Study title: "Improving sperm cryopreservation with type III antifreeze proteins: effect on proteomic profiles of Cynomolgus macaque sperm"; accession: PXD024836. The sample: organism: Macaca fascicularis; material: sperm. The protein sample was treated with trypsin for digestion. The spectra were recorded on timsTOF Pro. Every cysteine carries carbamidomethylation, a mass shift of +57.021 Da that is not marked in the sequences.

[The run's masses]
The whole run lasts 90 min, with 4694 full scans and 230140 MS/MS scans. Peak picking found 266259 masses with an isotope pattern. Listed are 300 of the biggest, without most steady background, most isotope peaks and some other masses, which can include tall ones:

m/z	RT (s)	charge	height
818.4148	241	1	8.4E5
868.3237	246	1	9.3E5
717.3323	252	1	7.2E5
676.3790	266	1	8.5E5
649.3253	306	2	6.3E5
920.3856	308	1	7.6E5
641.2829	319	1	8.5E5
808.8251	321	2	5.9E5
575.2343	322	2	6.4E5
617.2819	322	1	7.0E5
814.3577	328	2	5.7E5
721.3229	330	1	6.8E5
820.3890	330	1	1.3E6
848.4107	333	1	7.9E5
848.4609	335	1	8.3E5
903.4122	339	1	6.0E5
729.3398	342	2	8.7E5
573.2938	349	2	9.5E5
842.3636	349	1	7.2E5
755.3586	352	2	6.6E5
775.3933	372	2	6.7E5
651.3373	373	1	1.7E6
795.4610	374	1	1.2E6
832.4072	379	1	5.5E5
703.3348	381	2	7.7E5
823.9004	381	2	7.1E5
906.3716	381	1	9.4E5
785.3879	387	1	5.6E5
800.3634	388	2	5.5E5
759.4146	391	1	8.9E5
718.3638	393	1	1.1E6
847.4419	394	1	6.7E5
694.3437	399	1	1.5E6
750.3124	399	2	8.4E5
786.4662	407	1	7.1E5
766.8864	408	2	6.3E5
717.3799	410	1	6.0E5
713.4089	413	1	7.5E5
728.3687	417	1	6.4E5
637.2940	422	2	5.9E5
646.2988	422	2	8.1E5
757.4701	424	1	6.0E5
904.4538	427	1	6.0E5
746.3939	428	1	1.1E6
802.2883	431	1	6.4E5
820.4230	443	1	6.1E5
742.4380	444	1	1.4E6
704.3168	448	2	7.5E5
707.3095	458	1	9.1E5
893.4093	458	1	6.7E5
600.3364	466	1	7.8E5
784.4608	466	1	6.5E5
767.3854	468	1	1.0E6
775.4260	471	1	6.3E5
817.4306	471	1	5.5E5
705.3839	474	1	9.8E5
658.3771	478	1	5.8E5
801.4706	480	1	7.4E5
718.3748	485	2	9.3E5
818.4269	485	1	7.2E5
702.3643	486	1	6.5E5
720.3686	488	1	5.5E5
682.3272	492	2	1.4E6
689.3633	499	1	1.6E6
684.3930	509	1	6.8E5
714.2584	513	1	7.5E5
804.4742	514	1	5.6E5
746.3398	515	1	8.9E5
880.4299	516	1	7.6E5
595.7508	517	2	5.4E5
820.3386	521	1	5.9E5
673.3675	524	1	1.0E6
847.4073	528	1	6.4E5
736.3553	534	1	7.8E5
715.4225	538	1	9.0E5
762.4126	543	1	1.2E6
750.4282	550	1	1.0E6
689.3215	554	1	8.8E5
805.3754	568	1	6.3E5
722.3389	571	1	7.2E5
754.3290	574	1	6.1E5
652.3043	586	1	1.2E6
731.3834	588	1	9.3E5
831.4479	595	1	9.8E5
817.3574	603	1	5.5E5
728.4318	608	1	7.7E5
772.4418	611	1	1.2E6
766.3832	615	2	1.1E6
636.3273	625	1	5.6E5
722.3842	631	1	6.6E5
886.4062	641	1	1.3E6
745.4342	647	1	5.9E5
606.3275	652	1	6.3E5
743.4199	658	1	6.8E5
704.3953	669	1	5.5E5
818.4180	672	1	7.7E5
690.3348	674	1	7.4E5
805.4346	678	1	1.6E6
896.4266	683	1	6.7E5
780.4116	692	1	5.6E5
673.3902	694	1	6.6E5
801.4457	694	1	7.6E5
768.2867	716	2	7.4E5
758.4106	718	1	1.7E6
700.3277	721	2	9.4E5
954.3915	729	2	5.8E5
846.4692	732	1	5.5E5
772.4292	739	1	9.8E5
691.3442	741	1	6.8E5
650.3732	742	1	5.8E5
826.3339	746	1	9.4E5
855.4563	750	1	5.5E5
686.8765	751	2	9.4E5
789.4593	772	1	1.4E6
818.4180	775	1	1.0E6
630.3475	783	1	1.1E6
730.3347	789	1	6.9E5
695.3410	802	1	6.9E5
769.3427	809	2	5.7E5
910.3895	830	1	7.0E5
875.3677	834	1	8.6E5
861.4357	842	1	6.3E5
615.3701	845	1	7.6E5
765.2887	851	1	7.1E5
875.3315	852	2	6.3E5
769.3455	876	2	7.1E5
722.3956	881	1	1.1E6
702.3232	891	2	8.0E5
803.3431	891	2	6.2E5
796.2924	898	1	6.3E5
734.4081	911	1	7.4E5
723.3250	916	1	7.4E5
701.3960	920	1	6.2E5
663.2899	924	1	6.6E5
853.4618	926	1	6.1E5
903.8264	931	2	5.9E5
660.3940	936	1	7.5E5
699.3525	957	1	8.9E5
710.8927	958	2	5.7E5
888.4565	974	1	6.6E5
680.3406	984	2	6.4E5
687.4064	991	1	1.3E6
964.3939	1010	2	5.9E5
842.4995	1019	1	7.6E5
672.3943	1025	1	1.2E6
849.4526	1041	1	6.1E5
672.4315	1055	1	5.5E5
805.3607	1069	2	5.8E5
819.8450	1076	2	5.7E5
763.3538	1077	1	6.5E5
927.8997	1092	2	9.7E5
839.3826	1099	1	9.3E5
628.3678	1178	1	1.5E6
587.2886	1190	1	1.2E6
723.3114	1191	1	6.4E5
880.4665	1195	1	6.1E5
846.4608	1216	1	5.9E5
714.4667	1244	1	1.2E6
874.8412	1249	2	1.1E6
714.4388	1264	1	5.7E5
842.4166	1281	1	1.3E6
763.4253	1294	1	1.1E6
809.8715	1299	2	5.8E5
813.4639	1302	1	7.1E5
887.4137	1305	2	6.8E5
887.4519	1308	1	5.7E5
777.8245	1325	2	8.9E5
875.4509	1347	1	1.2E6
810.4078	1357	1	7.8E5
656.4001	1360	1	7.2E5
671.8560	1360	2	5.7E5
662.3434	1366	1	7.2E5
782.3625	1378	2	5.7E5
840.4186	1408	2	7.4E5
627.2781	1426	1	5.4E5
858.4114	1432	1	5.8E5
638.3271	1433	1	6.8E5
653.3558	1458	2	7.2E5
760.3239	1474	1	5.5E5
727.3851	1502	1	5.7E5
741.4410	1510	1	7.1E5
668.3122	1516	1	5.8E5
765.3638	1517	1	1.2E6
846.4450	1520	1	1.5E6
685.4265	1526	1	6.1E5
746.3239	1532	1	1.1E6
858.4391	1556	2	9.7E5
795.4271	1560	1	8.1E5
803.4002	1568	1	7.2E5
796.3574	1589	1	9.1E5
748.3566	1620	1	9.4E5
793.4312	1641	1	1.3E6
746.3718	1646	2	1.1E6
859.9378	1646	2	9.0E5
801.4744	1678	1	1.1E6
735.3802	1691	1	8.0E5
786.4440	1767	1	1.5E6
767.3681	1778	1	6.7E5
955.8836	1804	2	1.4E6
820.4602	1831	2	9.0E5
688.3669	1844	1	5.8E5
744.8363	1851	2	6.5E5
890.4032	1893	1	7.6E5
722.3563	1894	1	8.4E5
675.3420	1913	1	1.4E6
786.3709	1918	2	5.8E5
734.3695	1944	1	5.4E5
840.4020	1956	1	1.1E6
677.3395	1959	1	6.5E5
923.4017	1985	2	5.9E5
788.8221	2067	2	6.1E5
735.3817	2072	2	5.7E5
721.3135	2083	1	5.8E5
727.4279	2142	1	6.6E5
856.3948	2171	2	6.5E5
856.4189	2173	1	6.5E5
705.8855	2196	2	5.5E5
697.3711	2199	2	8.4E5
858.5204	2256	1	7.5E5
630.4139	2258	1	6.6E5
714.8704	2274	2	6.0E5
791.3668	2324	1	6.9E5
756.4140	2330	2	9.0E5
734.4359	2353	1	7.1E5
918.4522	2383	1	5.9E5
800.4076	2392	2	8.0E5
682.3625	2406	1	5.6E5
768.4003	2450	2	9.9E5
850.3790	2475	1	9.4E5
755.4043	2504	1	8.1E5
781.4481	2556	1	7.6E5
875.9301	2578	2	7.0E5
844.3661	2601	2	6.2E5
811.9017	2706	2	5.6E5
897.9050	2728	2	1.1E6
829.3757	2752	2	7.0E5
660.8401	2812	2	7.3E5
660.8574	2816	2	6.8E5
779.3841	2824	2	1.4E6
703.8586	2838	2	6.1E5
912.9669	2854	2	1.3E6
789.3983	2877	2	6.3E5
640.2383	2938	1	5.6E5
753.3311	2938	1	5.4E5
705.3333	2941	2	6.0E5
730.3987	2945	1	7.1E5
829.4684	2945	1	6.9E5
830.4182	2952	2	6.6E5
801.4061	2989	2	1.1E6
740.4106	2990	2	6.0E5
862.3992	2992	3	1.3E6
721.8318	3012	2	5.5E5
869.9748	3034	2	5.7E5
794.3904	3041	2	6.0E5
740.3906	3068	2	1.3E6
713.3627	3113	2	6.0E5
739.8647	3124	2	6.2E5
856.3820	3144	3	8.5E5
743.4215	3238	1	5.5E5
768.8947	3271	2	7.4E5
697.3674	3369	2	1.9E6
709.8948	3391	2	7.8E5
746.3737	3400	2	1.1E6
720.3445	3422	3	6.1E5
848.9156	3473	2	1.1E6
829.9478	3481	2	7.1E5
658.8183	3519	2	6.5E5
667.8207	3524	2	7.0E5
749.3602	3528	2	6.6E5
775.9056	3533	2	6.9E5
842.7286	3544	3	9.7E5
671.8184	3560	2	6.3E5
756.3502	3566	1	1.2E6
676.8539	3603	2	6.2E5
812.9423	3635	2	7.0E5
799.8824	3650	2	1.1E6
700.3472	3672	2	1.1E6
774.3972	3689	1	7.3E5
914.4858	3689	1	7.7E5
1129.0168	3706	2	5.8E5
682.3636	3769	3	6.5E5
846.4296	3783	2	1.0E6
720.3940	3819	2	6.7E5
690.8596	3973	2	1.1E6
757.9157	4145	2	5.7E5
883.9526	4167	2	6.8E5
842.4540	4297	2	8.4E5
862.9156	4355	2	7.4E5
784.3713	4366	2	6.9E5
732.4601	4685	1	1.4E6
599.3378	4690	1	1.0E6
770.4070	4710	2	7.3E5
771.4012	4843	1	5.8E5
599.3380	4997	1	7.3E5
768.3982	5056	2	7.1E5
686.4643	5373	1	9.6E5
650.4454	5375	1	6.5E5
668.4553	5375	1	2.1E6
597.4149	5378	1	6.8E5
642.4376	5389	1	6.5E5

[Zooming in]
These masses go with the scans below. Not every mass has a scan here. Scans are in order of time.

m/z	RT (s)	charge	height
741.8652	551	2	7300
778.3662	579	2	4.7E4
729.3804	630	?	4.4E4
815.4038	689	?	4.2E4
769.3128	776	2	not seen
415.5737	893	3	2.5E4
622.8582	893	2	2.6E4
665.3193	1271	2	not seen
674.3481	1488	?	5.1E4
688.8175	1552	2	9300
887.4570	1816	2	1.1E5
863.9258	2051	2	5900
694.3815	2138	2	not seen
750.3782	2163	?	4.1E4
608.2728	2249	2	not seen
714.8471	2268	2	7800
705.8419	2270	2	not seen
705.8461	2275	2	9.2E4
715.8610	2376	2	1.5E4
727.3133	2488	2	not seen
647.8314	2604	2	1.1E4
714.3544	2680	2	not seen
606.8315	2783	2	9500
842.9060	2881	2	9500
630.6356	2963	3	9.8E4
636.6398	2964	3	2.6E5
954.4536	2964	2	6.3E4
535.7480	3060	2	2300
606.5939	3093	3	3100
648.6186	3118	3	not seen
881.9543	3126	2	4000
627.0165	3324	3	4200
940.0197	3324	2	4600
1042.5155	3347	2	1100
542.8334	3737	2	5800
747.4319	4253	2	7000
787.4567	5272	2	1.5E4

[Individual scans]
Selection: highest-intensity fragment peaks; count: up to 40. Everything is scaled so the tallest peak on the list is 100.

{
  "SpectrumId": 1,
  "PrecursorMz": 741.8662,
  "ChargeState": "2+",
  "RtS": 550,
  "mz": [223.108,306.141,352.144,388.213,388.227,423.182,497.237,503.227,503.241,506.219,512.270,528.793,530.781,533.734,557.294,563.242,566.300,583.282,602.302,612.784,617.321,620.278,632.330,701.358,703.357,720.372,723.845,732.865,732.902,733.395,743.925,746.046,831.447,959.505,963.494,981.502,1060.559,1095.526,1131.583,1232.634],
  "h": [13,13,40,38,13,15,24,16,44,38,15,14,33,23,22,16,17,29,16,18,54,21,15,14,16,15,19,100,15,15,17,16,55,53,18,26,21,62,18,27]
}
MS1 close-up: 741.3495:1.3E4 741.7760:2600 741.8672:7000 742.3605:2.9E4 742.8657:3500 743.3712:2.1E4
Shortlist:
  SYTATQKTVDGPSK (almost certain, 99%)
Fragment ions:
- a2, 223.108
- b3, 352.144
- y4, 388.213
- b4, 423.182
- y5, 503.241
- b5-H2O, 506.219
- y10++, 530.781
- y11-H2O++, 557.294
- y11++, 566.300
- y6, 602.302
- y7, 703.357
- precursor-H2O++, 732.865
- y8, 831.447
- y9, 959.505
- y10, 1060.559
- b10, 1095.526
- y11, 1131.583
- y12, 1232.634

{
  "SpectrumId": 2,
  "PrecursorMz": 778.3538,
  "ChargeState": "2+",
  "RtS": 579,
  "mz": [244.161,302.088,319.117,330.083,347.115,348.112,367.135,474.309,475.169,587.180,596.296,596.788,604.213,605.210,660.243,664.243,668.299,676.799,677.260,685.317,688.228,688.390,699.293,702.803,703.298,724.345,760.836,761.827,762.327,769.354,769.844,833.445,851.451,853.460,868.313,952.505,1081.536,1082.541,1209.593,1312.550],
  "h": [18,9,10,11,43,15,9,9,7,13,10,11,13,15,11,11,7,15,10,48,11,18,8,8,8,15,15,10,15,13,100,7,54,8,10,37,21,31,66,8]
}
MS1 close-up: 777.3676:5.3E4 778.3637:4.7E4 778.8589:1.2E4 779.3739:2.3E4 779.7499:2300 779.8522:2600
Shortlist:
  WCQETYSQTKPK (almost certain, 99%)
Fragment ions:
- y2, 244.161
- a2, 319.117
- b2, 347.115
- b3, 475.169
- b4-NH3, 587.180
- y10-H2O++, 596.296
- y10-NH3++, 596.788
- b4, 604.213
- y11-NH3++, 676.799
- y11++, 685.317
- b5-NH3, 688.228
- y6, 688.390
- precursor-H2O++, 769.354
- precursor-NH3++, 769.844
- y7-H2O, 833.445
- y7, 851.451
- b6, 868.313
- y8, 952.505
- y9, 1081.536
- y10, 1209.593
- b10, 1312.550

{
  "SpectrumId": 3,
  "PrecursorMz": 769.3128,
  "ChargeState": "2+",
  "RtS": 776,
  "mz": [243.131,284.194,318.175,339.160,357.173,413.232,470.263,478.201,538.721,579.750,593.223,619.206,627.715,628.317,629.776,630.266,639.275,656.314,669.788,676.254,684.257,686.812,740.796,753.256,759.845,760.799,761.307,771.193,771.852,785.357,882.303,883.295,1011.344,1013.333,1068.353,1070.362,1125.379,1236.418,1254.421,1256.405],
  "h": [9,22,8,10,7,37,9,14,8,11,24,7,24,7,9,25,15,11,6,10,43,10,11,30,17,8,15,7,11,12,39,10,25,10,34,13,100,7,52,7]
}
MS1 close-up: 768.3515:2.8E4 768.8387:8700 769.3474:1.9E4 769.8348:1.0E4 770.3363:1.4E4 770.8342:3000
Shortlist:
  GLLEGGEECDCGNK (almost certain, 99%)
Fragment ions:
- int. LE, 243.131
- b3, 284.194
- y3, 318.175
- int. LEGG, 357.173
- b4, 413.232
- b5, 470.263
- y4, 478.201
- y5, 593.223
- y11-NH3++, 619.206
- y11++, 627.715
- a7, 628.317
- b7, 656.314
- y12++, 684.257
- y13++, 740.796
- y6, 753.256
- precursor-NH3++, 760.799
- b8, 785.357
- y7, 882.303
- y8, 1011.344
- y9, 1068.353
- y10, 1125.379
- y11-H2O, 1236.418
- y11, 1254.421

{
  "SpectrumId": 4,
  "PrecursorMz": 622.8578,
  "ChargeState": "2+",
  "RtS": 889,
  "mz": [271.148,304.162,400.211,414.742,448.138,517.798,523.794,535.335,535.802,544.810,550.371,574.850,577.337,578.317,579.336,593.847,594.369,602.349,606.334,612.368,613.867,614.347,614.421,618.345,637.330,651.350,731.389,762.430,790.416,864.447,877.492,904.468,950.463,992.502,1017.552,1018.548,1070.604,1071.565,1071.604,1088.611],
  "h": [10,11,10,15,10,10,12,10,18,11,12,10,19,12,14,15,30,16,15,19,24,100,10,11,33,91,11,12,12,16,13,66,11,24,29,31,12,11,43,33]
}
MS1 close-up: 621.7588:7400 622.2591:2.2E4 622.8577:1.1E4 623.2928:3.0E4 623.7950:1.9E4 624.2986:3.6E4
Shortlist:
  PLINRPHLER (almost certain, 99%)
Fragment ions:
- int. NR, 271.148
- y2, 304.162
- y3-NH3, 400.211
- b7++, 414.742
- y8++, 517.798
- b9++, 535.802
- b5-NH3, 577.337
- b5, 594.369
- precursor-H2O++, 613.867
- precursor-NH3++, 614.347
- y5, 651.350
- y6-NH3, 790.416
- y7-NH3, 904.468
- y8-NH3, 1017.552
- y8-NH3 M+1, 1018.548
- b9, 1070.604

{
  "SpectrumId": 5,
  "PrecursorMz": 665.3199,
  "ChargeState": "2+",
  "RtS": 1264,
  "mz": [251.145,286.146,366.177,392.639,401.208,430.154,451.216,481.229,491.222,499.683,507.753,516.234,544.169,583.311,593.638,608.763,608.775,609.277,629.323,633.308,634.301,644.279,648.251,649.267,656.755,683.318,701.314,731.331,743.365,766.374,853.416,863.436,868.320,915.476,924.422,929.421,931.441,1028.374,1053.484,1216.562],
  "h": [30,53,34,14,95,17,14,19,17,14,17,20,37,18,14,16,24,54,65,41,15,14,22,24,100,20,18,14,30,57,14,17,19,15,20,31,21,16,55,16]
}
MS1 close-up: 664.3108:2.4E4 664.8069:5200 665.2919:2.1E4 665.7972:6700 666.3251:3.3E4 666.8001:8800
Shortlist:
  LYEGTHLDPER (almost certain, 99%)
Fragment ions:
- y2-H2O, 286.146
- y3, 401.208
- y4, 516.234
- y10++, 608.775
- y5, 629.323
- b6, 701.314
- y6, 766.374
- b8, 929.421
- y9, 1053.484
- y10, 1216.562

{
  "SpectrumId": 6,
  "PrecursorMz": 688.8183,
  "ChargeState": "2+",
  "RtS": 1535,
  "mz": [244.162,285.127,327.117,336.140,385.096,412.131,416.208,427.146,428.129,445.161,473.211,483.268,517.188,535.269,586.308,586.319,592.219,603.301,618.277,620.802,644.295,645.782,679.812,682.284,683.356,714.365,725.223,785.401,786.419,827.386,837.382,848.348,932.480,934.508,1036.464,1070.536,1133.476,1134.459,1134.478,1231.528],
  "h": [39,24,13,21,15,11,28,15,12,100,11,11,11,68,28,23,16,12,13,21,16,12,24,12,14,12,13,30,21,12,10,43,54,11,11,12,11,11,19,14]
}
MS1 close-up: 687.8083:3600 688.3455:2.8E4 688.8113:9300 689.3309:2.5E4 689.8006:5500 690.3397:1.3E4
Shortlist:
  FCHFAQGIGDPK (almost certain, 99%)
Fragment ions:
- y2, 244.162
- y4, 416.208
- b3-H2O, 427.146
- b3, 445.161
- y10++, 535.269
- y6, 586.319
- b4, 592.219
- precursor-H2O++, 679.812
- y7, 714.365
- y8, 785.401
- b7, 848.348
- y9, 932.480
- b10, 1133.476

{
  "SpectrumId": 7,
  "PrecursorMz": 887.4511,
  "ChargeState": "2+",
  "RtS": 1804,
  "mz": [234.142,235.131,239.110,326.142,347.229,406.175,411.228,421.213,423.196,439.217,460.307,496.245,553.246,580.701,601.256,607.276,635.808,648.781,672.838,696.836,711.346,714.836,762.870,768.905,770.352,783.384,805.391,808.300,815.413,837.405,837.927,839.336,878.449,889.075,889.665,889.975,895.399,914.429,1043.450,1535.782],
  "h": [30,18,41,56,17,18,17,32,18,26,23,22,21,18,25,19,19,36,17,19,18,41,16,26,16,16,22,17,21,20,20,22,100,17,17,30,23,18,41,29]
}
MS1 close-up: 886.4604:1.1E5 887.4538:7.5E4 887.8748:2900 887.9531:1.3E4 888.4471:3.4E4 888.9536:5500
Shortlist:
  THSLGGGTGSGMGTLLISK (about even, 50%)
  THSLGGGTGSGMGTLLLSK (about even, 50%)
Fragment ions for the leading candidate:
- y2, 234.142
- b2, 239.110
- b3, 326.142
- y3, 347.229
- a4, 411.228
- b4-H2O, 421.213
- b4, 439.217
- y4, 460.307
- b5, 496.245
- b14++, 601.256
- b8, 711.346
- b18-H2O++, 805.391
- precursor-H2O++, 878.449
- b12, 1043.450
- y17, 1535.782

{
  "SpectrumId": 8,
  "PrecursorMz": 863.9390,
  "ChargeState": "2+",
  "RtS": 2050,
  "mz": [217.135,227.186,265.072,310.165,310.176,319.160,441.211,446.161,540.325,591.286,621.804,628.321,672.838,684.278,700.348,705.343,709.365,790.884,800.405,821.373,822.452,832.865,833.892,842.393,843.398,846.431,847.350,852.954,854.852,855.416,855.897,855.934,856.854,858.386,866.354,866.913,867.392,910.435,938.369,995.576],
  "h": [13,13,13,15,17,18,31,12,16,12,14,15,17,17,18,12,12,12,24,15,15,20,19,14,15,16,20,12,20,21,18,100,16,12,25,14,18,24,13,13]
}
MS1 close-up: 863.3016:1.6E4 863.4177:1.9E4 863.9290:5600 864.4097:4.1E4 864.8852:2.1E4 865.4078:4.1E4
Shortlist:
  QTATSLSKPQMIMYK (less likely, 30%)
Fragment ions:
- y2, 310.176
- y3, 441.211
- b13-H2O++, 700.348
- y12-NH3++, 705.343
- b13++, 709.365
- b14++, 790.884
- b8-NH3, 800.405
- precursor-NH3++, 855.416
- y7, 910.435

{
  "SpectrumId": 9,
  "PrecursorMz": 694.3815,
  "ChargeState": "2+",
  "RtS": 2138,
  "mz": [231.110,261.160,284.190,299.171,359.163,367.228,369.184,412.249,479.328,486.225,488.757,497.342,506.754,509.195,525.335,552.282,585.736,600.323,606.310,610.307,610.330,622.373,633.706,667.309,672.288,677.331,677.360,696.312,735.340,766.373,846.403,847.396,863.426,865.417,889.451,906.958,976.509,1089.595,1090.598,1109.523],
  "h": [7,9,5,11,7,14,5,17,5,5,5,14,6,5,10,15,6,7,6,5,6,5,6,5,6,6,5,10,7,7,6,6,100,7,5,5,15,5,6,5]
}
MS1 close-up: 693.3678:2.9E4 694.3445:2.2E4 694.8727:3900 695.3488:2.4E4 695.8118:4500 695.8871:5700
Shortlist:
  GLQILPVDGNPHK (almost certain, 99%)
Fragment ions:
- b3, 299.171
- b4, 412.249
- y9++, 488.757
- a5, 497.342
- b5, 525.335
- y5, 552.282
- y11-H2O++, 600.323
- y6, 667.309
- y7, 766.373
- y8-NH3, 846.403
- y8, 863.426
- y9, 976.509
- y10, 1089.595
- y10 M+1, 1090.598

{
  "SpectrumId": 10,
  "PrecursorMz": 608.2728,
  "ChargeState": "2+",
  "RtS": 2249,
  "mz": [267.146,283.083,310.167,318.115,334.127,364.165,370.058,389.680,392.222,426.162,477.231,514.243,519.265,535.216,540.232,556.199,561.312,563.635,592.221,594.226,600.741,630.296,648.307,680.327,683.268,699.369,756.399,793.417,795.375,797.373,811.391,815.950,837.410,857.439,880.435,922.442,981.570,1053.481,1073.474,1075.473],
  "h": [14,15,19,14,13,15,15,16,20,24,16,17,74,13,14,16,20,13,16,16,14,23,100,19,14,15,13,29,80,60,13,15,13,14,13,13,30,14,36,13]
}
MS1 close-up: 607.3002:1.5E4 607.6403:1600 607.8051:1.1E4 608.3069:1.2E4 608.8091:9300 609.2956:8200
Shortlist:
  AADYFEALCR (more likely than not, 80%)
Fragment ions:
- y6-NH3++, 389.680
- y4, 519.265
- y5-H2O, 630.296
- y5, 648.307
- y6, 795.375
- y8, 1073.474

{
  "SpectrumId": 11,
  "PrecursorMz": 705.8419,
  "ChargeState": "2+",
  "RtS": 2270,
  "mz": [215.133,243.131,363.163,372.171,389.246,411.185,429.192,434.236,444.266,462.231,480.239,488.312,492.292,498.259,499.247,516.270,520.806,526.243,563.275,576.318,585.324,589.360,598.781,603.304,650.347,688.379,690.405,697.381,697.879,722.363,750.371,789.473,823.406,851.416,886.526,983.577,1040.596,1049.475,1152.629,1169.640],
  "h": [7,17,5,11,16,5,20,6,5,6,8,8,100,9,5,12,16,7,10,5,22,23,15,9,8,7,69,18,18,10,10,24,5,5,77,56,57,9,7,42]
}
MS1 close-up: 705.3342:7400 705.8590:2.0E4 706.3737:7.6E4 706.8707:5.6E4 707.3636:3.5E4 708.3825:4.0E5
Shortlist:
  LTFDT[Dehydrated]TFSPNTGK (less likely, 25%)
  LTFD[Dehydrated]TTFSPNTGK (less likely, 15%)
Fragment ions for the leading candidate:
- b2, 215.133
- y5-H2O, 498.259
- y5-NH3, 499.247
- y5, 516.270
- y11++, 598.781
- y6, 603.304
- y7, 750.371
- y8, 851.416
- y10, 1049.475

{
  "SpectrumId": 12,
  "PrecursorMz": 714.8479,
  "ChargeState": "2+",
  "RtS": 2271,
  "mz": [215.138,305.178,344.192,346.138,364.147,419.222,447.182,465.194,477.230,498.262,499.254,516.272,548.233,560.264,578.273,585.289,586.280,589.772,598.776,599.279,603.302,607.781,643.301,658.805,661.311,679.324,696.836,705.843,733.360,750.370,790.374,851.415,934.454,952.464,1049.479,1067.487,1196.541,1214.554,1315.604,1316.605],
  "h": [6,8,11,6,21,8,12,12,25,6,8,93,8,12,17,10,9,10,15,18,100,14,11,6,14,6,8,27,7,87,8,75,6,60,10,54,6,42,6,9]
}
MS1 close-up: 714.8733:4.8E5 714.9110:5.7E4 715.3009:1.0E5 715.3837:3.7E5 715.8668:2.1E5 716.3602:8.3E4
Shortlist:
  LTFDTTFSPNTGK (almost certain, 99%)
Fragment ions:
- b2, 215.138
- y3, 305.178
- b3-H2O, 344.192
- int. TFD-H2O, 346.138
- int. TFD, 364.147
- y4, 419.222
- int. TFDT, 465.194
- b4, 477.230
- y5-H2O, 498.262
- y5, 516.272
- b5-H2O, 560.264
- b5, 578.273
- y6-H2O, 585.289
- y6-NH3, 586.280
- y11-H2O++, 598.776
- y11-H2O++ M+1, 599.279
- y6, 603.302
- y11++, 607.781
- b6-H2O, 661.311
- b6, 679.324
- precursor-H2O++, 705.843
- y7, 750.370
- y8, 851.415
- y9-H2O, 934.454
- y9, 952.464
- y10-H2O, 1049.479
- y10, 1067.487
- y11-H2O, 1196.541
- y11, 1214.554
- y12, 1315.604
- y12 M+1, 1316.605

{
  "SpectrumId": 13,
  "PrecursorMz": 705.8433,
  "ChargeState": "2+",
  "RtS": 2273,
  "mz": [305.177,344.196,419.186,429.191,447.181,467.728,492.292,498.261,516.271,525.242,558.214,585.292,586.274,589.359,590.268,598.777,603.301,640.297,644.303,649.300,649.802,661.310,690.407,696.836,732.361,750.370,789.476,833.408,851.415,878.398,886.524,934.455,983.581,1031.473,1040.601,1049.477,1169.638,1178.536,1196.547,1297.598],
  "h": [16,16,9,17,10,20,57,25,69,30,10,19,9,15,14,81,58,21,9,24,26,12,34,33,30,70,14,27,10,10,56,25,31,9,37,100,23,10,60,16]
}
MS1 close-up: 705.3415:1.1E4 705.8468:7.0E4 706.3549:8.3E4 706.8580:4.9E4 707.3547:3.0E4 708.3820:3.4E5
Shortlist:
  LTFDT[Dehydrated]TFSPNTGK (about even, 45%)
  LTFDTT[Dehydrated]FSPNTGK (about even, 45%)
Fragment ions for the leading candidate:
- y3, 305.177
- b3-H2O, 344.196
- int. T[Dehydrated]TFS, 419.186
- int. TFDT[Dehydrated], 447.181
- y9++, 467.728
- y5-H2O, 498.261
- y5, 516.271
- y10++, 525.242
- y6-H2O, 585.292
- y6-NH3, 586.274
- y11-NH3++, 590.268
- y11++, 598.777
- y6, 603.301
- y12-H2O++, 640.297
- y12++, 649.300
- y12++ M+1, 649.802
- b6, 661.310
- precursor-H2O++, 696.836
- y7-H2O, 732.361
- y7, 750.370
- y8-H2O, 833.408
- y8, 851.415
- y9, 934.455
- y10-H2O, 1031.473
- y10, 1049.477
- y11-H2O, 1178.536
- y11, 1196.547
- y12, 1297.598

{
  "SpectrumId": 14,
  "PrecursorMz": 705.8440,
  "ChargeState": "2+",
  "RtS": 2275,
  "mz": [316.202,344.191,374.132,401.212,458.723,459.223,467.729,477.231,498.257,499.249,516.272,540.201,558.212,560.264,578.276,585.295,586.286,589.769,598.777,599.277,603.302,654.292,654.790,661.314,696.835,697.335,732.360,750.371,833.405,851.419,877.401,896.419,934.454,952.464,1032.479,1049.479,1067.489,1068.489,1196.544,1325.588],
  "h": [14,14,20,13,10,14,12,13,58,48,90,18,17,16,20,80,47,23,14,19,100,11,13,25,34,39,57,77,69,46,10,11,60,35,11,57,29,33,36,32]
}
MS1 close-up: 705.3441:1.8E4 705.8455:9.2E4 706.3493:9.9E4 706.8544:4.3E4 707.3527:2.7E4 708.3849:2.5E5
Against scan 12, this peptide measures about 18.01 Da lighter. The peaks in common include scan 12's b4, b5, y5, y6 and y7. Shifted by that mass: scan 12's b6 to 661.314, y8 to 833.405, y9 to 934.454, y10 to 1049.479, y11 to 1196.544.
Shortlist:
  LTFDTT[Dehydrated]FSPNTGK (about even, 55%)
  LTFDTTFS[Dehydrated]PNTGK (less likely, 20%)
  LTFDT[Dehydrated]TFSPNTGK (less likely, 5%)
Fragment ions for the leading candidate:
- b3-H2O, 344.191
- y4-H2O, 401.212
- y9-H2O++, 458.723
- b4-H2O, 459.223
- y9++, 467.729
- b4, 477.231
- y5-H2O, 498.257
- y5-NH3, 499.249
- y5, 516.272
- b5-H2O, 560.264
- b5, 578.276
- y6-H2O, 585.295
- y11-H2O++, 589.769
- y11++, 598.777
- y11++ M+1, 599.277
- y6, 603.302
- b6, 661.314
- precursor-H2O++, 696.835
- precursor-NH3++, 697.335
- y7-H2O, 732.360
- y7, 750.371
- y8, 833.405
- b8-H2O, 877.401
- y9, 934.454
- y10, 1049.479
- y11, 1196.544

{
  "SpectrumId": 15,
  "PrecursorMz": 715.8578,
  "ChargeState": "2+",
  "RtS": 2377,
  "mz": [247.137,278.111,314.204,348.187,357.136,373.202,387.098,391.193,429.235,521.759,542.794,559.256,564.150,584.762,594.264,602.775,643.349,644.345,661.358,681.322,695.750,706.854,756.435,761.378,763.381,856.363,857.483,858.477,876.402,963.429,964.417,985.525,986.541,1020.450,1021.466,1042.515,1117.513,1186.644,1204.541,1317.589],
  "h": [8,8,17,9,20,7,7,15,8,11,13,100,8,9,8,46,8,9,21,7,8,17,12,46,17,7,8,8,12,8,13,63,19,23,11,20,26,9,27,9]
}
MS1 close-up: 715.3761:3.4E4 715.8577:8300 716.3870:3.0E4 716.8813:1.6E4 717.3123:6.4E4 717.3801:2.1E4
Shortlist:
  ILSPGSDPASDLMK (highly likely, 90%)
Fragment ions:
- b3, 314.204
- int. PGSD, 357.136
- y11++, 559.256
- y12-NH3++, 594.264
- y12++, 602.775
- precursor-H2O++, 706.854
- y7, 761.378
- y8, 876.402
- y9, 963.429
- y10, 1020.450
- y11, 1117.513
- y12, 1204.541

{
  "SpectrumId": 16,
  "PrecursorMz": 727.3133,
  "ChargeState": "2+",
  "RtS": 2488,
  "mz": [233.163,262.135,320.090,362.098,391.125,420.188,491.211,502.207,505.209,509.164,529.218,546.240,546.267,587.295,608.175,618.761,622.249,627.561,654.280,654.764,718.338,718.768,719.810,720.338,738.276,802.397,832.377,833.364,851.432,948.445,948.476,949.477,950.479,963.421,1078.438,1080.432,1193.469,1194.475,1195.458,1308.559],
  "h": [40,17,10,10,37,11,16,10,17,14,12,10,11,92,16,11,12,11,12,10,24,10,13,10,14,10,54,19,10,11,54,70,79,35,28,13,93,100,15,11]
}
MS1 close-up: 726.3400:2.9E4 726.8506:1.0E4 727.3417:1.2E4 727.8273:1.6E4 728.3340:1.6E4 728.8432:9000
Shortlist:
  FIDDMNMPEVDK (almost certain, 99%)
Fragment ions:
- a2, 233.163
- y2, 262.135
- int. DDM, 362.098
- b4, 491.211
- y5, 587.295
- b5, 622.249
- y6, 718.338
- y7, 832.377
- y8, 963.421
- y9, 1078.438
- y10, 1193.469
- y10 M+1, 1194.475

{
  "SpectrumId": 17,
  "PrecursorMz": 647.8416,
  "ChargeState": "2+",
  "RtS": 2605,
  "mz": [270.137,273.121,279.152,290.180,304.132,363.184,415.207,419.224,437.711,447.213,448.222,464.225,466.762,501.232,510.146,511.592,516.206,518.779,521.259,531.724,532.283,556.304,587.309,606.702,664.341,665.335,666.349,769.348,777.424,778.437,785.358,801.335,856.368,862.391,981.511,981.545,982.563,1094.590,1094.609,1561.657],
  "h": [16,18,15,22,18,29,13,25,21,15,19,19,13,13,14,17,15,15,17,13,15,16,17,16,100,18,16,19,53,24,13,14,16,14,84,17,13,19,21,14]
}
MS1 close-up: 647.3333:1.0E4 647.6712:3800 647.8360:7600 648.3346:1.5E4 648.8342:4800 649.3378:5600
Shortlist:
  AEIGFLTVTSEK (highly likely, 90%)
Fragment ions:
- y3, 363.184
- int. GFLT, 419.224
- y4, 464.225
- y6, 664.341
- y7, 777.424
- y9, 981.511
- y10, 1094.590

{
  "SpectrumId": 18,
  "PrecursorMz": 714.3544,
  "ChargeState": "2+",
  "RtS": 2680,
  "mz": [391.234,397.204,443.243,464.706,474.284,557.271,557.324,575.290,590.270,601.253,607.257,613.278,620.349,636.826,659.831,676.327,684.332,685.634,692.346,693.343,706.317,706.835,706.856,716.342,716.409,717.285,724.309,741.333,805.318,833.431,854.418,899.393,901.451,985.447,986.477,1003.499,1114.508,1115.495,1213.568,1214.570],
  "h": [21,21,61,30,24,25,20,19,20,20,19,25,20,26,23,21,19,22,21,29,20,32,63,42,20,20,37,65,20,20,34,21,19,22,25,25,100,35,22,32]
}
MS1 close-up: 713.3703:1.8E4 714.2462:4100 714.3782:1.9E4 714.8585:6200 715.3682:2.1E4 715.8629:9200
Shortlist:
  TLVEMLQSESYK (almost certain, 99%)
Fragment ions:
- y3, 397.204
- b4, 443.243
- y5, 613.278
- y6-NH3, 724.309
- y6, 741.333
- y7, 854.418
- y8, 985.447
- y9, 1114.508
- y10, 1213.568
- y10 M+1, 1214.570

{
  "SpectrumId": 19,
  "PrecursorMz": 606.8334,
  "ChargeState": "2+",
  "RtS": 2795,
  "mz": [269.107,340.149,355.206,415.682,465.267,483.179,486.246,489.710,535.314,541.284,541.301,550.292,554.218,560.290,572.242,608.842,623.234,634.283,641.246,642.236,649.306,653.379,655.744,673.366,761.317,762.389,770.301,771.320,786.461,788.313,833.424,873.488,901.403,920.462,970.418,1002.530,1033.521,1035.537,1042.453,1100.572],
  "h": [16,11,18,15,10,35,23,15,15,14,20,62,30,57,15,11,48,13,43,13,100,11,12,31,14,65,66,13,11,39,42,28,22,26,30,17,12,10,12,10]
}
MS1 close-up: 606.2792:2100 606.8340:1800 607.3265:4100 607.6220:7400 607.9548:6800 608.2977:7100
Shortlist:
  IPESLLAWQR (almost certain, 99%)
Fragment ions:
- y9-H2O++, 541.301
- y9++, 550.292
- y4, 560.290
- b6, 653.379
- y5, 673.366
- y6, 786.461
- y7, 873.488
- y8, 1002.530

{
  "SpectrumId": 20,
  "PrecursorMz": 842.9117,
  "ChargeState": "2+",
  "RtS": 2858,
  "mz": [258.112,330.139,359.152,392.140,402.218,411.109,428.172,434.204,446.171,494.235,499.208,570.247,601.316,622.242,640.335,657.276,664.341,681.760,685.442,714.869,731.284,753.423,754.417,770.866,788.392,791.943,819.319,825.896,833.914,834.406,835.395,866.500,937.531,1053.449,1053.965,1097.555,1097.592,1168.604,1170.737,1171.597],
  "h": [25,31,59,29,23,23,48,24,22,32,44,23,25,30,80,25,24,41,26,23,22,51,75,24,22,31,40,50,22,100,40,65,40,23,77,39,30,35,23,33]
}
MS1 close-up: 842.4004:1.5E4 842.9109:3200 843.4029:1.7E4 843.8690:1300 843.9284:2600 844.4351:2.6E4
Shortlist:
  EQTSAACALLQDLHK (almost certain, 99%)
Fragment ions:
- b2, 258.112
- b3, 359.152
- b4-H2O, 428.172
- b5-H2O, 499.208
- b6-H2O, 570.247
- y5, 640.335
- y6, 753.423
- b8, 819.319
- precursor-H2O++, 833.914
- precursor-NH3++, 834.406
- y7, 866.500
- y8, 937.531
- y9, 1097.592
- y10, 1168.604

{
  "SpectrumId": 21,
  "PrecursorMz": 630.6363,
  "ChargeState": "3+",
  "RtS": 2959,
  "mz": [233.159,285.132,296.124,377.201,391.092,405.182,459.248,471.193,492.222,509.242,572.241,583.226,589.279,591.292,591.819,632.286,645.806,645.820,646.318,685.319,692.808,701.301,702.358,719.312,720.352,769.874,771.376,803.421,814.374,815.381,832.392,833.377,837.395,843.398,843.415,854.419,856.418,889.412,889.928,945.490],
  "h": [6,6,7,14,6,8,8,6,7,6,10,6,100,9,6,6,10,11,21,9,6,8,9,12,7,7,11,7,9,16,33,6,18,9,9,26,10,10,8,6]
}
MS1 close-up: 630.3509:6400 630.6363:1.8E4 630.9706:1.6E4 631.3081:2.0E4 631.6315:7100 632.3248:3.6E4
Shortlist:
  LFTFHADICT[Dehydrated]LPDTEK (less likely, 35%)
Fragment ions:
- a2, 233.159
- y3, 377.201
- int. FHAD, 471.193
- y4, 492.222
- y5, 589.279
- b5, 646.318
- y6, 702.358
- b7-H2O, 814.374
- y14++, 815.381
- b7, 832.392
- b8, 945.490

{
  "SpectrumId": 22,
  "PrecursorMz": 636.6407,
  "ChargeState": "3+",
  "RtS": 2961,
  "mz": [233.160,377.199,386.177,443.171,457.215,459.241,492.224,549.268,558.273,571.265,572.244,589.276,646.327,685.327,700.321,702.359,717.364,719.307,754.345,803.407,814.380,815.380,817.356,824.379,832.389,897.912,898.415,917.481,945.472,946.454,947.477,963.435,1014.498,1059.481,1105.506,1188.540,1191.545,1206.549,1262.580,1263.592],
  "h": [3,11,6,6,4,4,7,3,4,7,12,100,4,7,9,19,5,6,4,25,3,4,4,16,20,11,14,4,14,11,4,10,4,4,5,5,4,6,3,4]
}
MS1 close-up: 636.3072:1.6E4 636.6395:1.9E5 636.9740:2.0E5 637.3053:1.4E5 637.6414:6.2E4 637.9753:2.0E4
Shortlist:
  LFTFHADICTLPDTEK (almost certain, 99%)
Fragment ions:
- a2, 233.160
- y3, 377.199
- int. TFH, 386.177
- int. PDTE, 443.171
- int. TFHA, 457.215
- y4, 492.224
- y5-H2O, 571.265
- y5, 589.276
- b5, 646.327
- y6-NH3, 685.327
- y12++, 700.321
- y6, 702.359
- b6, 717.364
- y7, 803.407
- b7-H2O, 814.380
- y14-H2O++, 815.380
- y14++, 824.379
- b7, 832.389
- y15++, 897.912
- y15++ M+1, 898.415
- a8, 917.481
- b8, 945.472
- y8, 963.435
- b9, 1105.506
- b10-H2O, 1188.540
- y10, 1191.545
- b10, 1206.549
- y11, 1262.580
- y11 M+1, 1263.592

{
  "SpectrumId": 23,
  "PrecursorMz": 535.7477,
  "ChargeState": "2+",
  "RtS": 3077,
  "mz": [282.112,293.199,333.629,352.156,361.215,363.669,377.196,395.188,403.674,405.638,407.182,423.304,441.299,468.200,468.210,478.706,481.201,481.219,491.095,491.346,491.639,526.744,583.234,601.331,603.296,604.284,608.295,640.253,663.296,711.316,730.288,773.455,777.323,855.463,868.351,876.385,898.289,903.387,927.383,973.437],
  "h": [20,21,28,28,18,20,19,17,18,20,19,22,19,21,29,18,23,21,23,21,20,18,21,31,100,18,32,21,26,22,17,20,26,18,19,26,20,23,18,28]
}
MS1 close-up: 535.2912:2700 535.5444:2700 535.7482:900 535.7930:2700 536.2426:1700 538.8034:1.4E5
Shortlist:
  PPGTDPETEK (more likely than not, 70%)
Fragment ions:
- y3, 377.196
- b5, 468.210
- y9-NH3++, 478.706
- precursor-H2O++, 526.744
- y5, 603.296
- b8-H2O, 777.323
- y8, 876.385
- y9, 973.437

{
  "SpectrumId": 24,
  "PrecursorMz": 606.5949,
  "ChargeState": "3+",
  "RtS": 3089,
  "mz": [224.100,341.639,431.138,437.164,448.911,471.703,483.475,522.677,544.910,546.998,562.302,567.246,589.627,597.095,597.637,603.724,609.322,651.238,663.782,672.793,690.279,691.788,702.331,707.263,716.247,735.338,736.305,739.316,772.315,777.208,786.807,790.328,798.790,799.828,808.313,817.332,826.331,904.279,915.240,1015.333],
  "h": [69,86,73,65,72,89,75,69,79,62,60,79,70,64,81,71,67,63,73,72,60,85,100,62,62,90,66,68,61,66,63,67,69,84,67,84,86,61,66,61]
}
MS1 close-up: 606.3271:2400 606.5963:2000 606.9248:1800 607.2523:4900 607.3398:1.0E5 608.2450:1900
Shortlist:
  SYENAERDTMAEADSK as its M+1 isotope (about even, 60%)
Fragment ions:
- b12-H2O++, 690.279

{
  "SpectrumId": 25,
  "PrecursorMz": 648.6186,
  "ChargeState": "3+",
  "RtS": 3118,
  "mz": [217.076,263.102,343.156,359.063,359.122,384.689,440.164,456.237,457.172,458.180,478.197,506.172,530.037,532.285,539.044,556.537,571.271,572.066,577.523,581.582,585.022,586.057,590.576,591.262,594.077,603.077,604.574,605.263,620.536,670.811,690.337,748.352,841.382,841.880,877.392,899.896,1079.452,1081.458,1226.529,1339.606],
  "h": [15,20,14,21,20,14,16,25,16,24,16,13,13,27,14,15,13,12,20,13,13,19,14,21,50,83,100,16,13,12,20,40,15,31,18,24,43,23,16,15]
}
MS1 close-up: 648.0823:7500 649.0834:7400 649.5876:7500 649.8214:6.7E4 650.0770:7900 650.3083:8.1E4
Shortlist:
  MPAAFSLFEHYDDSSAR (less likely, 30%)
  TVHFETDTYRDPSCSK as its M+1 isotope (less likely, 15%)
Fragment ions for the leading candidate:
- b6, 605.263
- y9, 1079.452
- y10, 1226.529
- y11, 1339.606

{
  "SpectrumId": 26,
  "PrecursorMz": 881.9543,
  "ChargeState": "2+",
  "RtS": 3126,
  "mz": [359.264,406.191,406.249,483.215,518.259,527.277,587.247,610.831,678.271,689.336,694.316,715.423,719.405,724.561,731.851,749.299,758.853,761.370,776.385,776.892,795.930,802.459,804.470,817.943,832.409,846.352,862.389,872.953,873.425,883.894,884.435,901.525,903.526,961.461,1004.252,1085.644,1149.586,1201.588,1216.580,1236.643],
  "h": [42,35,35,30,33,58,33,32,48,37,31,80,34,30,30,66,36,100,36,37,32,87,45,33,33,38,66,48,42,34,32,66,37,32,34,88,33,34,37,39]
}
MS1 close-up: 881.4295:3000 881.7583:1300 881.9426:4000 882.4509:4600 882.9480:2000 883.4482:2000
Shortlist:
  AQAEDYALVSSVATLPK (highly likely, 90%)
Fragment ions:
- b6, 678.271
- y7, 715.423
- b7, 749.299
- y8, 802.459
- b8, 862.389
- precursor-H2O++, 872.953
- precursor-NH3++, 873.425
- y9, 901.525
- b9, 961.461
- y11, 1085.644
- b12-H2O, 1216.580

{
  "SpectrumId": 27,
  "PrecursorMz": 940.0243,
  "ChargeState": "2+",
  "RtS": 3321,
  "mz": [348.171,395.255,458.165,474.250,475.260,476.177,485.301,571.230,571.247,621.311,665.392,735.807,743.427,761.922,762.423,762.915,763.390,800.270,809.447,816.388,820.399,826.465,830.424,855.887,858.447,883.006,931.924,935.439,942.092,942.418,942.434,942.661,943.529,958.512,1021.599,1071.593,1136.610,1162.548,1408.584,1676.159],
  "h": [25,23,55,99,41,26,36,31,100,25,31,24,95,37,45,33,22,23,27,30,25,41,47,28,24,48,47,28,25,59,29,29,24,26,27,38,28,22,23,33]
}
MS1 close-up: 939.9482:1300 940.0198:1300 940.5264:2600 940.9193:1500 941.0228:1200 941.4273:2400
Shortlist:
  DIKPQNLLVDPDTAVLK (highly likely, 90%)
Fragment ions:
- y7, 743.427
- y14++, 761.922
- y14++ M+1, 762.423
- b7, 809.447
- y8, 858.447
- b9, 1021.599
- b10, 1136.610

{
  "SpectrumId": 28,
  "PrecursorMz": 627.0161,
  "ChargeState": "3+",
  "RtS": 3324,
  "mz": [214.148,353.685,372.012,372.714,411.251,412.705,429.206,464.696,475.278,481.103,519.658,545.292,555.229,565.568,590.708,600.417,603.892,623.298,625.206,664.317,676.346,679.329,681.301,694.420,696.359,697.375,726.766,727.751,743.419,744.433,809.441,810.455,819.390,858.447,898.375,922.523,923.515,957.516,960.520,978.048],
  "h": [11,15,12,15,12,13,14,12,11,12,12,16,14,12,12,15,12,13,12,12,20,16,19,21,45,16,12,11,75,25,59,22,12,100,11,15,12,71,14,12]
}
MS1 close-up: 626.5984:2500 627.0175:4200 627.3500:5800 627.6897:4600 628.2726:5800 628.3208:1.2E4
Same neutral mass as scan 27, at another charge and at about the same time. Recurring here: scan 27's b7, y7 and y8.
Shortlist:
  DIKPQNLLVDPDTAVLK (highly likely, 90%)
Fragment ions:
- b6-NH3, 679.329
- b6, 696.359
- y7, 743.419
- b7, 809.441
- y8, 858.447
- b8, 922.523
- y9, 957.516

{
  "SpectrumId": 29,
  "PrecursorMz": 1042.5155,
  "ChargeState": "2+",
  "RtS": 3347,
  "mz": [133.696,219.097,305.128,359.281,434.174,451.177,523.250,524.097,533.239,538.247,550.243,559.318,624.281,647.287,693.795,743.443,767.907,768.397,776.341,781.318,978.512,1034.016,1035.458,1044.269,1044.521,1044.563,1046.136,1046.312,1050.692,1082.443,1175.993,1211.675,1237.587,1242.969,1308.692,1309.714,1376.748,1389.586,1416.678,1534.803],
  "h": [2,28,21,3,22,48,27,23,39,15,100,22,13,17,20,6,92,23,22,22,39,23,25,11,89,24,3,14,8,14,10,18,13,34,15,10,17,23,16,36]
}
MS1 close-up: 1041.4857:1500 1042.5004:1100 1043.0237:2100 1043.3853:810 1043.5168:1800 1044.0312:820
Shortlist:
  YSAEVPEPEPLELAVQNAK (highly likely, 85%)
Fragment ions:
- b4, 451.177
- b5, 550.243
- y5, 559.318
- y7, 743.443
- y14++, 767.907
- b7, 776.341
- precursor-NH3++, 1034.016
- y11, 1211.675
- y12, 1308.692
- y14, 1534.803

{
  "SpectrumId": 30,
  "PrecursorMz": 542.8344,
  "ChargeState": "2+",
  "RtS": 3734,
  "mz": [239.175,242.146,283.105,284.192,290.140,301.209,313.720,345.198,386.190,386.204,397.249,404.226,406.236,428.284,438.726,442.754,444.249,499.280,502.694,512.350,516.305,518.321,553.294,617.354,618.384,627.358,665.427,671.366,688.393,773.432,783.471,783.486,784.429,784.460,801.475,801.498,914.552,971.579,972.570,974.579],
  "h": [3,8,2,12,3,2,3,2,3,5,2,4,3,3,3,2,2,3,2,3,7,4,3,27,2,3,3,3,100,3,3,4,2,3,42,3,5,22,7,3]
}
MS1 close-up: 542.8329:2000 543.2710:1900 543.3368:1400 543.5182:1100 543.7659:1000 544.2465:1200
Shortlist:
  LGLIATILDR (almost certain, 99%)
Fragment ions:
- b3, 284.192
- y2, 290.140
- y3-NH3, 386.204
- y4-NH3, 499.280
- y4, 516.305
- y5, 617.354
- y6-NH3, 671.366
- y6, 688.393
- y7-H2O, 783.471
- y7-NH3, 784.460
- y7, 801.475
- y8, 914.552
- y9, 971.579

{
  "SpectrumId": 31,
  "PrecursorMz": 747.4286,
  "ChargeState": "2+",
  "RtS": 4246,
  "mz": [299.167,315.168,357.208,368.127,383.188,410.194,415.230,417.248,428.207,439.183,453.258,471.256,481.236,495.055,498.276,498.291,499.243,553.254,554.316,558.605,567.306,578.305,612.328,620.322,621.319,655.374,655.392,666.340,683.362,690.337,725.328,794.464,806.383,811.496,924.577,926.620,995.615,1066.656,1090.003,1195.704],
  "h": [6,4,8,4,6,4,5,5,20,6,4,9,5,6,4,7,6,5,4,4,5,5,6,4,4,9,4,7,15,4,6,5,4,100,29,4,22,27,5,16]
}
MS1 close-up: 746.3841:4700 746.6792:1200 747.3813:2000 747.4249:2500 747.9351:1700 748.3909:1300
Shortlist:
  GQLEAALPLLALER (highly likely, 90%)
Fragment ions:
- b3, 299.167
- b4-H2O, 410.194
- y3, 417.248
- b4, 428.207
- y4-NH3, 471.256
- b5-H2O, 481.236
- b5, 499.243
- b6-NH3, 553.254
- a7, 655.374
- b7-NH3, 666.340
- b7, 683.362
- y7-NH3, 794.464
- y7, 811.496
- y8, 924.577
- y9, 995.615
- y10, 1066.656
- y11, 1195.704

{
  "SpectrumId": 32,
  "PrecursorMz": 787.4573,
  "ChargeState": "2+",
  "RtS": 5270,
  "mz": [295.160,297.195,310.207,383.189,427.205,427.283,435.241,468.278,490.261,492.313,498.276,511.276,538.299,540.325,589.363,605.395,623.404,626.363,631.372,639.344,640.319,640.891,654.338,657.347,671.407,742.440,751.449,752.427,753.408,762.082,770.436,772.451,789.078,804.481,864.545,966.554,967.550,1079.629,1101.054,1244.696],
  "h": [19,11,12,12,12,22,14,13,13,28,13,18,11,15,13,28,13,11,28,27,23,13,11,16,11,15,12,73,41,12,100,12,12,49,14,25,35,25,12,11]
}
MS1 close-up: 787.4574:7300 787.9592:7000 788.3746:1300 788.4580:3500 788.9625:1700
Shortlist:
  AVAVTNTLPVLLSLY (highly likely, 90%)
Fragment ions:
- y2, 295.160
- int. LPV, 310.207
- b6-H2O, 538.299
- int. PVLLSL, 623.404
- b7-H2O, 639.344
- b7-NH3, 640.319
- b7, 657.347
- a8, 742.440
- b8-H2O, 752.427
- b8-NH3, 753.408
- b8, 770.436
- y7, 804.481
- b10, 966.554
- b11, 1079.629

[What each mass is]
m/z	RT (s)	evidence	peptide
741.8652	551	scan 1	SYTATQKTVDGPSK
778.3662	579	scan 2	WCQETYSQTKPK
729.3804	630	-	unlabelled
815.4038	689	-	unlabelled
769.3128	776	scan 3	GLLEGGEECDCGNK
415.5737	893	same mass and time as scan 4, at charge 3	PLINRPHLER
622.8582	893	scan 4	PLINRPHLER
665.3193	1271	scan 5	LYEGTHLDPER
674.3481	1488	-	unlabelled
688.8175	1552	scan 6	FCHFAQGIGDPK
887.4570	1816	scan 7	THSLGGGTGSGMGTLLISK (I or L uncertain)
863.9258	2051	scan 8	QTATSLSKPQMIMYK (only a guess)
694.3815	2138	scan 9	GLQILPVDGNPHK
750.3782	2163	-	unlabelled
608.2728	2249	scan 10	AADYFEALCR (uncertain)
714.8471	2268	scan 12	LTFDTTFSPNTGK
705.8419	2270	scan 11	LTFDT[Dehydrated]TFSPNTGK (only a guess)
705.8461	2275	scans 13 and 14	LTFDTT[Dehydrated]FSPNTGK (site uncertain)
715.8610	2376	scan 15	ILSPGSDPASDLMK
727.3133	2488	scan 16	FIDDMNMPEVDK
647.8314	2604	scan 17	AEIGFLTVTSEK
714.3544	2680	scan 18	TLVEMLQSESYK
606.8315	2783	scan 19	IPESLLAWQR
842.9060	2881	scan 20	EQTSAACALLQDLHK
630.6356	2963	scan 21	LFTFHADICT[Dehydrated]LPDTEK (only a guess)
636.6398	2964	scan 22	LFTFHADICTLPDTEK
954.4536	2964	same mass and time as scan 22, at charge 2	LFTFHADICTLPDTEK
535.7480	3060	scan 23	PPGTDPETEK (uncertain)
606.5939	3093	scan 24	SYENAERDTMAEADSK as its M+1 isotope (uncertain)
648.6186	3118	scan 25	MPAAFSLFEHYDDSSAR (only a guess)
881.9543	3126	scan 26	AQAEDYALVSSVATLPK
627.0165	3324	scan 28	DIKPQNLLVDPDTAVLK
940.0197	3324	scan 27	DIKPQNLLVDPDTAVLK
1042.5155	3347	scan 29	YSAEVPEPEPLELAVQNAK
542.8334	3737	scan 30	LGLIATILDR
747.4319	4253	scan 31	GQLEAALPLLALER
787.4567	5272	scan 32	AVAVTNTLPVLLSLY